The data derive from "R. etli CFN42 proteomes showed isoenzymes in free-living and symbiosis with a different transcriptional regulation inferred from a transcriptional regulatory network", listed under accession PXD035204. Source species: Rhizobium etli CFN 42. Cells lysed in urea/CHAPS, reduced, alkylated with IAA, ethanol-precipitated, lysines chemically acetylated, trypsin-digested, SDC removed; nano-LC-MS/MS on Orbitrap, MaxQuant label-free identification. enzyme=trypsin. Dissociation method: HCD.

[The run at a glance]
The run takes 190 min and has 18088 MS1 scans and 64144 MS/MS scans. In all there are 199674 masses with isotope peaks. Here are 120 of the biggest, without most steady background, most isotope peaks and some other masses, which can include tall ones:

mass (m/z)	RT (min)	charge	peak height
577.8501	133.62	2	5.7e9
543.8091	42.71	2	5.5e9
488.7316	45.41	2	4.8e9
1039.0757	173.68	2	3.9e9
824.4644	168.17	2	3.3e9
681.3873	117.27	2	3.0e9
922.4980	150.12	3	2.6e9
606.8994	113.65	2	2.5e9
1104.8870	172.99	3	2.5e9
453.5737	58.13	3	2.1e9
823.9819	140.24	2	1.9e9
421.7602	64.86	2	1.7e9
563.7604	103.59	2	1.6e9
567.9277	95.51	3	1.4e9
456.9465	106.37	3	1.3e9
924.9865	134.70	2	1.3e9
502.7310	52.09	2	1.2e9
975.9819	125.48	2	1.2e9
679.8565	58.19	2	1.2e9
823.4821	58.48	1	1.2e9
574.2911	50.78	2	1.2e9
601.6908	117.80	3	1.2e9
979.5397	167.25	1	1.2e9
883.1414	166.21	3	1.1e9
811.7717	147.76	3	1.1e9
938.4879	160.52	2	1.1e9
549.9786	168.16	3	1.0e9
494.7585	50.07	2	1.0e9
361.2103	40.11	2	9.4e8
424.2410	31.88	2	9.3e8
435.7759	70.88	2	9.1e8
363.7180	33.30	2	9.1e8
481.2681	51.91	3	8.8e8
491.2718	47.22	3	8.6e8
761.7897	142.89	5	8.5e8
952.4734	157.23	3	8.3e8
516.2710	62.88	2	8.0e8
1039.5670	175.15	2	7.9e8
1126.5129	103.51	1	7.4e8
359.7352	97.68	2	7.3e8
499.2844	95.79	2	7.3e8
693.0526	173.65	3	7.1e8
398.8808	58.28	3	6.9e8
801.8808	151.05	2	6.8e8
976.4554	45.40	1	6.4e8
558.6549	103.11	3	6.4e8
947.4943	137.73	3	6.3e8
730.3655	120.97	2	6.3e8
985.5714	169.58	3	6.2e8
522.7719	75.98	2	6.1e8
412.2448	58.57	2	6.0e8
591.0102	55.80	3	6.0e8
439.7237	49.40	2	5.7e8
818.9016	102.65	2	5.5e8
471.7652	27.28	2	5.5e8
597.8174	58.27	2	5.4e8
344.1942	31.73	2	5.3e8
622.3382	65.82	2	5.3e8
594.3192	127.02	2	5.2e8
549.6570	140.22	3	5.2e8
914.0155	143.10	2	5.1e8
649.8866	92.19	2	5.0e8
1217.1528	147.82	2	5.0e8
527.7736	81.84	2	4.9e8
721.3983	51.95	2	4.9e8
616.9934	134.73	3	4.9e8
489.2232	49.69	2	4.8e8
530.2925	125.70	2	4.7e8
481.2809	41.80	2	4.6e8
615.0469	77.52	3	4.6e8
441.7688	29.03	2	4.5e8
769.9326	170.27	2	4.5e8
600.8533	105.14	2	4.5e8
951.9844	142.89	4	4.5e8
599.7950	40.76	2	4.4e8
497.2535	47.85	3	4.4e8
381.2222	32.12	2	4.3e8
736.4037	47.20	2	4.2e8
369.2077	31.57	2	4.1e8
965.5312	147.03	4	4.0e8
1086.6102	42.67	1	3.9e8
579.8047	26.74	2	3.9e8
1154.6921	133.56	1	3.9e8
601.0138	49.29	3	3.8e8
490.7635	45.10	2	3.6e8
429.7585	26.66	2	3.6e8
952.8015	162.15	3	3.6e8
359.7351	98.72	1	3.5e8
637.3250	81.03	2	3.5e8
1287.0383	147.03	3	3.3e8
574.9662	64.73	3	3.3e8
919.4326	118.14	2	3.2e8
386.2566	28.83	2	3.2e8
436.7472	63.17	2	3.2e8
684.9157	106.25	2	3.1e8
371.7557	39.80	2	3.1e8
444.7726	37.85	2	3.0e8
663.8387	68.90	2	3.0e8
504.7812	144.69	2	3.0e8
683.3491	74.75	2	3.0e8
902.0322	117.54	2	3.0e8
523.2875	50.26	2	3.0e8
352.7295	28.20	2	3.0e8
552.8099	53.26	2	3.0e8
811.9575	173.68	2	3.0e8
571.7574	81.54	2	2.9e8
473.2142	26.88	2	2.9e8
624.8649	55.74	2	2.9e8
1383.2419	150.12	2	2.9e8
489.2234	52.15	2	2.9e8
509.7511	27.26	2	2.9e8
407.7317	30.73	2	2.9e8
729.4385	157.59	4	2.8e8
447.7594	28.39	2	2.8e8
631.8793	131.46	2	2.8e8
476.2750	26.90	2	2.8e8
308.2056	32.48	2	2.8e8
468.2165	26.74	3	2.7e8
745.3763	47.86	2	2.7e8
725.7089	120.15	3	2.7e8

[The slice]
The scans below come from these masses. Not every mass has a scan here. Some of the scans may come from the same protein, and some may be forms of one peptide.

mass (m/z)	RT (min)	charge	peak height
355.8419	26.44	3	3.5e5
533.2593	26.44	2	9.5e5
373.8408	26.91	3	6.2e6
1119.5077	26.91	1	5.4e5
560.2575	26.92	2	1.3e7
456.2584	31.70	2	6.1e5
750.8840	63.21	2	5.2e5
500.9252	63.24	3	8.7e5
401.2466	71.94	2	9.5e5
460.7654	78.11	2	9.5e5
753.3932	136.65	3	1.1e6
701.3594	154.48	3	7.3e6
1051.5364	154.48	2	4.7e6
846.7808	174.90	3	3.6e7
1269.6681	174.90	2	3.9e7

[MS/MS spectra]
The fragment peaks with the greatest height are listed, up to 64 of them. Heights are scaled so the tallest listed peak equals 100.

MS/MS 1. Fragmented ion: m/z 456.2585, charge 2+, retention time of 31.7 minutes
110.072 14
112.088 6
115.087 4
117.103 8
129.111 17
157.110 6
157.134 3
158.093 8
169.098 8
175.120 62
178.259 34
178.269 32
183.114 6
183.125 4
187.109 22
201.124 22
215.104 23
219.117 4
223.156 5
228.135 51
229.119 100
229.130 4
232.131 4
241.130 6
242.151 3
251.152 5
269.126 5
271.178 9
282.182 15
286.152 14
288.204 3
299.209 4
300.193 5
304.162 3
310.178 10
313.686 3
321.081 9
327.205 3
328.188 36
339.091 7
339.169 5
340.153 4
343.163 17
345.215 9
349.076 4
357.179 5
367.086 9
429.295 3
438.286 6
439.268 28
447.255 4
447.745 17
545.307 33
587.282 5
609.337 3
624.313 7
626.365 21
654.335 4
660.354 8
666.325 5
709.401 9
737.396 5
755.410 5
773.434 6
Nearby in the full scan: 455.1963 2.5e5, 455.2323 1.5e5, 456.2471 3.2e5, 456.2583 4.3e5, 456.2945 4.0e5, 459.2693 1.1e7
Marked peaks: 175.120 is y1, 288.204 is y2, 626.365 is y6, 313.686 is y6^2+, 755.410 is y7, 286.152 is b2, 624.313 is b6, 737.396 is b7, 157.110 is y1-H2O, 158.093 is y1-NH3, 271.178 is y2-NH3, 228.135 is y4-NH3^2+, 609.337 is y6-NH3, 269.126 is b2-NH3, 709.401 is a7, 447.255 is precursor-H2O^2+, 447.745 is precursor-NH3^2+, 339.169 is int PGPS, 112.088 is imm. R-NH3
Putative peptide: REPGPSLR (0.95)

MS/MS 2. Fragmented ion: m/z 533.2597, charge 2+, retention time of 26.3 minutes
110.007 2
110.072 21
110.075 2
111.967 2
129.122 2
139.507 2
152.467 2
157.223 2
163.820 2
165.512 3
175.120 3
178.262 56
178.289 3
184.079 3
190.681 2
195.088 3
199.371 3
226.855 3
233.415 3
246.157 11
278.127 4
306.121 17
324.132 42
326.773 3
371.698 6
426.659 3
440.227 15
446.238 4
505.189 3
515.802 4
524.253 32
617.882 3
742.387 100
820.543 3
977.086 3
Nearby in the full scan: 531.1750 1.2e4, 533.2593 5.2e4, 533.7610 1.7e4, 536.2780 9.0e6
Marked peaks: 175.120 is y1, 246.157 is y2, 446.238 is y4, 742.387 is y7, 371.698 is y7^2+, 440.227 is y8^2+, 324.132 is b3, 306.121 is b3-H2O, 524.253 is precursor-H2O^2+, 195.088 is int GH, 110.072 is imm. H
Putative peptide: EGHPAQAEAR (0.95)

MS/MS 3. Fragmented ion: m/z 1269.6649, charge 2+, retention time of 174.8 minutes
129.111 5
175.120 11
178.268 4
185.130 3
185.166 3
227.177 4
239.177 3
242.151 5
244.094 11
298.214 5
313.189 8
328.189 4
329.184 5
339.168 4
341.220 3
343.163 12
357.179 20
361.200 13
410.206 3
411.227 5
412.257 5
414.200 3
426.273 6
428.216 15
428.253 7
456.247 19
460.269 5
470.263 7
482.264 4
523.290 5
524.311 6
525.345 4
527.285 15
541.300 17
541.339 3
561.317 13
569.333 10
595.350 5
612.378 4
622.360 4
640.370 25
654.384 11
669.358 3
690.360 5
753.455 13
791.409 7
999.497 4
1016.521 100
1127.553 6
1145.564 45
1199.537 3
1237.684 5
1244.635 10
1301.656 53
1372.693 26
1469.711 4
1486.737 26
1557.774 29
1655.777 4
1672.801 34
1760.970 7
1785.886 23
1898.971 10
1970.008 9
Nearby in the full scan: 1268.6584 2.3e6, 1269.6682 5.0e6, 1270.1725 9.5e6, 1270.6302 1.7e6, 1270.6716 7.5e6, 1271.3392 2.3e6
Marked peaks: 175.120 is y1, 361.200 is y2, 460.269 is y3, 561.317 is y4, 690.360 is y5, 791.409 is y6, 1016.521 is y8, 1145.564 is y9, 1244.635 is y10, 1301.656 is y11, 1372.693 is y12, 1486.737 is y13, 1557.774 is y14, 1672.801 is y15, 1785.886 is y16, 1898.971 is y17, 1970.008 is y18, 328.189 is b3, 456.247 is b5, 569.333 is b6, 640.370 is b7, 753.455 is b8, 1237.684 is b13, 999.497 is y8-NH3, 1127.553 is y9-H2O, 1469.711 is y13-NH3, 1655.777 is y15-NH3, 622.360 is b7-H2O, 185.166 is a2, 428.253 is a5, 541.339 is a6, 612.378 is a7, 185.130 is int AI, 227.177 is int LL, 242.151 is int GAI, 244.094 is int DGA, 298.214 is int IAL, 313.189 is int GAIA, 357.179 is int LDGA, 414.200 is int LDAN
Putative peptide: VLDGAIALLDANAGVEPQTETVWR (0.99)

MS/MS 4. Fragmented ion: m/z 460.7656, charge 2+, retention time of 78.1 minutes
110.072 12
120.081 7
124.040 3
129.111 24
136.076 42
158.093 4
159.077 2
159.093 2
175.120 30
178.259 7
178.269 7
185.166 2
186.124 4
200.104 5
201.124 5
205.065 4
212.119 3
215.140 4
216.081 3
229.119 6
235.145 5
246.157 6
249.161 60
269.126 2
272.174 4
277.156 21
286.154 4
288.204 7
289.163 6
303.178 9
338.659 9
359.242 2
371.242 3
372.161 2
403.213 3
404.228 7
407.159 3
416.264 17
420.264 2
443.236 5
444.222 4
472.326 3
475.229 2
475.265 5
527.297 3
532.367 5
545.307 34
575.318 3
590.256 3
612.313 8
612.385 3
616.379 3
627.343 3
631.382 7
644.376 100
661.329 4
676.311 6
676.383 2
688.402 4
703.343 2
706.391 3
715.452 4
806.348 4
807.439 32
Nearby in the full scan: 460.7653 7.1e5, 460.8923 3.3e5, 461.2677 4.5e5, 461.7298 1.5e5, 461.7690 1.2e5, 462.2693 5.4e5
Marked peaks: 175.120 is y1, 303.178 is y2, 416.264 is y3, 545.307 is y4, 644.376 is y5, 807.439 is y6, 404.228 is y6^2+, 277.156 is b2, 158.093 is y1-NH3, 286.154 is y2-NH3, 527.297 is y4-H2O, 627.343 is y5-NH3, 249.161 is a2, 201.124 is int VE-CO, 229.119 is int VE, 136.076 is imm. Y
Putative peptide: LYVELQR (0.99)

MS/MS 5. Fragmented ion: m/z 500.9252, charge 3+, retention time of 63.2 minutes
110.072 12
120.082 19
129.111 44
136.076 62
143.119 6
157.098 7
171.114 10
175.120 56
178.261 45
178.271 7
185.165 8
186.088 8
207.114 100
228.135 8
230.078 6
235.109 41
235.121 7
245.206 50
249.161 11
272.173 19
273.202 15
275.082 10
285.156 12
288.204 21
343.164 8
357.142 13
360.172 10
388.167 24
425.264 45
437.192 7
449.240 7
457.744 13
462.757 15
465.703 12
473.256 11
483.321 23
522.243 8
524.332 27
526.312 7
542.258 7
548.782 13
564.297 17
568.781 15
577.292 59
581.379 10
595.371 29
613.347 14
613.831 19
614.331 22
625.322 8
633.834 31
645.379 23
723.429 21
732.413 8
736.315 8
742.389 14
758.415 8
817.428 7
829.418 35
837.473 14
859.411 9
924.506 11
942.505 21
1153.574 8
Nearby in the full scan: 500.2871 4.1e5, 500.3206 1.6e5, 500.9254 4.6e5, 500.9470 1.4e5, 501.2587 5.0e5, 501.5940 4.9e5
Marked peaks: 175.120 is y1, 288.204 is y2, 425.264 is y3, 524.332 is y4, 595.371 is y5, 723.429 is y6, 837.473 is y7, 924.506 is y8, 462.757 is y8^2+, 548.782 is y10^2+, 1153.574 is y11, 577.292 is y11^2+, 633.834 is y12^2+, 235.109 is b2, 568.781 is y11-NH3^2+, 625.322 is y12-NH3^2+, 207.114 is a2, 143.119 is int LG-CO, 171.114 is int LG, 228.135 is int LGG, 230.078 is int GGD, 343.164 is int LGGD, 110.072 is imm. H, 136.076 is imm. Y
Putative peptide: AYLGGDSNQAVHIR (0.99)

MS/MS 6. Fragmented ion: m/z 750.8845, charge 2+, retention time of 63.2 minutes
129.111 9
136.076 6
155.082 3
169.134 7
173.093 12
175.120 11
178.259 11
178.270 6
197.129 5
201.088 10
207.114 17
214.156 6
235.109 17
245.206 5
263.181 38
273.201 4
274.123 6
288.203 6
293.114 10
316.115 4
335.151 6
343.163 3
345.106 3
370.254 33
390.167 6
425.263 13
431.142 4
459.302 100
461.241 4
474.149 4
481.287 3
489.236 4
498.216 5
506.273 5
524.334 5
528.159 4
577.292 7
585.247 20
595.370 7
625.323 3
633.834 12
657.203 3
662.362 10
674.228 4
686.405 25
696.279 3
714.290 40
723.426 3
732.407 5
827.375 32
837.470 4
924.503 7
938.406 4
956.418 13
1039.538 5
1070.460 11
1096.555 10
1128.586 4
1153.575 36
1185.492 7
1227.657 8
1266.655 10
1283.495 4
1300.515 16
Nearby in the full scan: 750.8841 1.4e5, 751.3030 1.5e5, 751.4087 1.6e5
The same neutral mass as scan 5, in a different charge state and at about the same time. Recurring here: scan 5's y4, y5, y6, y7, y8, y11, y11^2+ and y12^2+.
Marked peaks: 175.120 is y1, 288.203 is y2, 425.263 is y3, 524.334 is y4, 595.370 is y5, 723.426 is y6, 837.470 is y7, 924.503 is y8, 1039.538 is y9, 1096.555 is y10, 1153.575 is y11, 577.292 is y11^2+, 1266.655 is y12, 633.834 is y12^2+, 235.109 is b2, 625.323 is y12-NH3^2+, 207.114 is a2, 343.163 is int LGGD, 136.076 is imm. Y
Putative peptide: AYLGGDSNQAVHIR (0.99)
Probably mixed in: AEDDNEIESYC(+57.02)R, 2+, precursor 750.80. Ions: 201.088 is b2, 316.115 is b3, 335.151 is y2, 431.142 is b4, 498.216 is y3, 585.247 is y4, 674.228 is b6, 714.290 is y5, 827.375 is y6, 956.418 is y7, 1070.460 is y8, 1185.492 is y9, 1300.515 is y10

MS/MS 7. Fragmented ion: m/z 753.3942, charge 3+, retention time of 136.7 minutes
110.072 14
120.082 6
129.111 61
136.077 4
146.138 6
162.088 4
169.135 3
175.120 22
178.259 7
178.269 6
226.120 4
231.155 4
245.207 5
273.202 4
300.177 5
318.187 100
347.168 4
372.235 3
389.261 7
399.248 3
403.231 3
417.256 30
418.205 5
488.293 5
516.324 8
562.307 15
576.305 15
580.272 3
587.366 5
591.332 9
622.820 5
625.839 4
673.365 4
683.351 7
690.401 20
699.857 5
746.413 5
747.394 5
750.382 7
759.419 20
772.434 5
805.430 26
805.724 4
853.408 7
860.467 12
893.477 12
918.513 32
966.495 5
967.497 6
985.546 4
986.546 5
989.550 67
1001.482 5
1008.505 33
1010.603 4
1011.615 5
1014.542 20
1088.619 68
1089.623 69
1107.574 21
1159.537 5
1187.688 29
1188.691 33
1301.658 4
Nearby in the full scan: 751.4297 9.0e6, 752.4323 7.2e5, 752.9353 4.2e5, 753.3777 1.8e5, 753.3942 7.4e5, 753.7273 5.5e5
Marked peaks: 175.120 is y1, 403.231 is y3, 746.413 is y6, 893.477 is y7, 1008.505 is y8, 1107.574 is y9, 622.820 is y10^2+, 1301.658 is y11, 699.857 is y12^2+, 750.382 is y13^2+, 759.419 is b6, 860.467 is b7, 1014.542 is b9, 576.305 is b10^2+, 625.839 is b11^2+, 683.351 is b12^2+, 986.546 is a9, 747.394 is precursor-H2O^3+, 110.072 is imm. H, 120.082 is imm. F
Putative peptide: RFNIIDTPGHVDFTIEVER (0.98)

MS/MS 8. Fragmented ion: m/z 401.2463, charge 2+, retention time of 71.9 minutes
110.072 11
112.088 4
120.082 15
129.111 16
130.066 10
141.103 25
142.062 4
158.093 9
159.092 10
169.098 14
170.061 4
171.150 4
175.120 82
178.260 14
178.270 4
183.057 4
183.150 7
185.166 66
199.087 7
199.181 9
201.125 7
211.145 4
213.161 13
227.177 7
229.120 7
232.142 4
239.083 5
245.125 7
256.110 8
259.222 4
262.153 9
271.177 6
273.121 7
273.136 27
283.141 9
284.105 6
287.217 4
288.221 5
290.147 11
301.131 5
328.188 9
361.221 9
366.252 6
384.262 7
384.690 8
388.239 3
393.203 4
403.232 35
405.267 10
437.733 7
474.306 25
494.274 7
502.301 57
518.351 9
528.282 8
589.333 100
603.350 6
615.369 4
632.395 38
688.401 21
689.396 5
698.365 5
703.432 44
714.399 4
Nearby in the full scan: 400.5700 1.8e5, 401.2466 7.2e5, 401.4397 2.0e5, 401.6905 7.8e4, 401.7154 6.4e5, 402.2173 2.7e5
Marked peaks: 175.120 is y1, 262.153 is y2, 361.221 is y3, 474.306 is y4, 589.333 is y5, 688.401 is y6, 213.161 is b2, 328.188 is b3, 158.093 is y1-NH3, 245.125 is y2-NH3, 185.166 is a2, 112.088 is imm. R-NH3
Putative peptide: LVDLVSR (0.98)

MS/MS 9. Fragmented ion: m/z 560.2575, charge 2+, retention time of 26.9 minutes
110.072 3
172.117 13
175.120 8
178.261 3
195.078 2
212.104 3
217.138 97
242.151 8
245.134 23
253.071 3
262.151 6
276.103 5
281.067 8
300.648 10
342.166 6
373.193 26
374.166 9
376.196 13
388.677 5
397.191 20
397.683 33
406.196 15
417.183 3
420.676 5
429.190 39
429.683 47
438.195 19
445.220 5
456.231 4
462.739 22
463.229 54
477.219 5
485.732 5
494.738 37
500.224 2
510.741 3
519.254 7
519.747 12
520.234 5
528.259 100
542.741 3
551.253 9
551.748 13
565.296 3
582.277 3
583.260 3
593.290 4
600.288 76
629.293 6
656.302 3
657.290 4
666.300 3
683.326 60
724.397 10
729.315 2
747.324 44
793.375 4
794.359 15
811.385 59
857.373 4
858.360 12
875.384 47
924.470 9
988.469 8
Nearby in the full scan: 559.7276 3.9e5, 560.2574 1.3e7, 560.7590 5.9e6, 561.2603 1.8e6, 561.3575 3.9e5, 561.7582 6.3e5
Marked peaks: 175.120 is y1, 262.151 is y2, 376.196 is y3, 463.229 is y4, 600.288 is y5, 300.648 is y5^2+, 747.324 is y6, 374.166 is y6^2+, 875.384 is y7, 438.195 is y7^2+, 988.469 is y8, 494.738 is y8^2+, 245.134 is b2, 373.193 is b3, 520.234 is b4, 657.290 is b5, 858.360 is b7, 429.683 is b7^2+, 445.220 is y4-H2O, 582.277 is y5-H2O, 583.260 is y5-NH3, 683.326 is y6-CH4SO, 729.315 is y6-H2O, 342.166 is y6-CH4SO^2+, 811.385 is y7-CH4SO, 857.373 is y7-H2O, 406.196 is y7-CH4SO^2+, 429.190 is y7-H2O^2+, 924.470 is y8-CH4SO, 462.739 is y8-CH4SO^2+, 485.732 is y8-H2O^2+, 456.231 is b4-CH4SO, 593.290 is b5-CH4SO, 420.676 is b7-H2O^2+, 217.138 is a2, 629.293 is a5, 528.259 is precursor-CH4SO^2+, 551.253 is precursor-H2O^2+, 551.748 is precursor-NH3^2+, 242.151 is int LQ, 276.103 is int QM(+15.99), 110.072 is imm. H
Putative peptide: MLQM(+15.99)HSNSR (0.99)

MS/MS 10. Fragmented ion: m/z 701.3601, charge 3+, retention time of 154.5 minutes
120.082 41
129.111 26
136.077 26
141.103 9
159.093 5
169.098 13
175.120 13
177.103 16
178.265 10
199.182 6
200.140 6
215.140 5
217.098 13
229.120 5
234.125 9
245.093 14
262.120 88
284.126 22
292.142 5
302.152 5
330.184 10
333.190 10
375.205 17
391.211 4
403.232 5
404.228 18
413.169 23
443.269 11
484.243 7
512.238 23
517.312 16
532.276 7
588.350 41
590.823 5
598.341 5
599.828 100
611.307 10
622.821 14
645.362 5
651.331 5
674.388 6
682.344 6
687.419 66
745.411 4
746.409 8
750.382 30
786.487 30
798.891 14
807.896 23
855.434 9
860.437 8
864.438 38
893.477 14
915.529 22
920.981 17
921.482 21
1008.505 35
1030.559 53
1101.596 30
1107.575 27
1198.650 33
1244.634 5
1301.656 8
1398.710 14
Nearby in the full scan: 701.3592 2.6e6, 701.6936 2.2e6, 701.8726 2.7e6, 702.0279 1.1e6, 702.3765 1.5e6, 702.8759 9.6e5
Compared with scan 7, this peptide measures about 156.10 Da lighter. The peaks in common include that scan's y3, y6, y7, y8, y9, y10^2+, y11 and y13^2+.
Marked peaks: 175.120 is y1, 403.232 is y3, 532.276 is y4, 645.362 is y5, 746.409 is y6, 893.477 is y7, 1008.505 is y8, 1107.575 is y9, 1244.634 is y10, 622.821 is y10^2+, 1301.656 is y11, 651.331 is y11^2+, 1398.710 is y12, 750.382 is y13^2+, 807.896 is y14^2+, 864.438 is y15^2+, 920.981 is y16^2+, 262.120 is b2, 375.205 is b3, 798.891 is y14-H2O^2+, 855.434 is y15-H2O^2+, 245.093 is b2-NH3, 234.125 is a2, 292.142 is int PGH, 391.211 is int PGHV, 120.082 is imm. F, 921.482 is y16^2+ isotope
Putative peptide: FNIIDTPGHVDFTIEVER (0.99)
Probably mixed in: GFPADEVVALASAR, 2+, precursor 701.87. Ions: 302.152 is b3, 333.190 is y3, 404.228 is y4, 517.312 is y5, 588.350 is y6, 687.419 is y7, 786.487 is y8, 915.529 is y9, 1030.559 is y10, 1101.596 is y11, 1198.650 is y12

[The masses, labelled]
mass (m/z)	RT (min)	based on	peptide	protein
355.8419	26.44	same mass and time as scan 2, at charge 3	EGHPAQAEAR	dnaEch1
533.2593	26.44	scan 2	EGHPAQAEAR	dnaEch1
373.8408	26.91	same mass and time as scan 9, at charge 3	MLQM(+15.99)HSNSR	fusA
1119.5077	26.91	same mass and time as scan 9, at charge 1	MLQM(+15.99)HSNSR	fusA
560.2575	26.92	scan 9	MLQM(+15.99)HSNSR	fusA
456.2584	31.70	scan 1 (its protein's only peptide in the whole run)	REPGPSLR	Hypothetical conserved protein (Q2K6H6) (rests on one peptide)
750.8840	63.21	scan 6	AYLGGDSNQAVHIR	dnaEch1
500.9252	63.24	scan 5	AYLGGDSNQAVHIR	dnaEch1
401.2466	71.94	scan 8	LVDLVSR	dnaEch1
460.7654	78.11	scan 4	LYVELQR	dnaEch1
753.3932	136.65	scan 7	RFNIIDTPGHVDFTIEVER	fusA
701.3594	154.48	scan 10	FNIIDTPGHVDFTIEVER	fusA
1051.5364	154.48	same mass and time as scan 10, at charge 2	FNIIDTPGHVDFTIEVER	fusA
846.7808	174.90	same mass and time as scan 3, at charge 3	VLDGAIALLDANAGVEPQTETVWR	fusA
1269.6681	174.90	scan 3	VLDGAIALLDANAGVEPQTETVWR	fusA

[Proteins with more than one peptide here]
- Scans 2, 4, 5, 6 and 8: 4 peptides of DNA polymerase III subunit alpha (dnaEch1, Q2K9R0). These scans cover residues 121-141, 170-179 and 191-197 of its 1165 residues.
- Scans 3, 7, 9 and 10: 4 peptides of Elongation factor G (fusA, Q2K9L9). These scans cover residues 81-99, 103-126 and 360-368 of its 699 residues.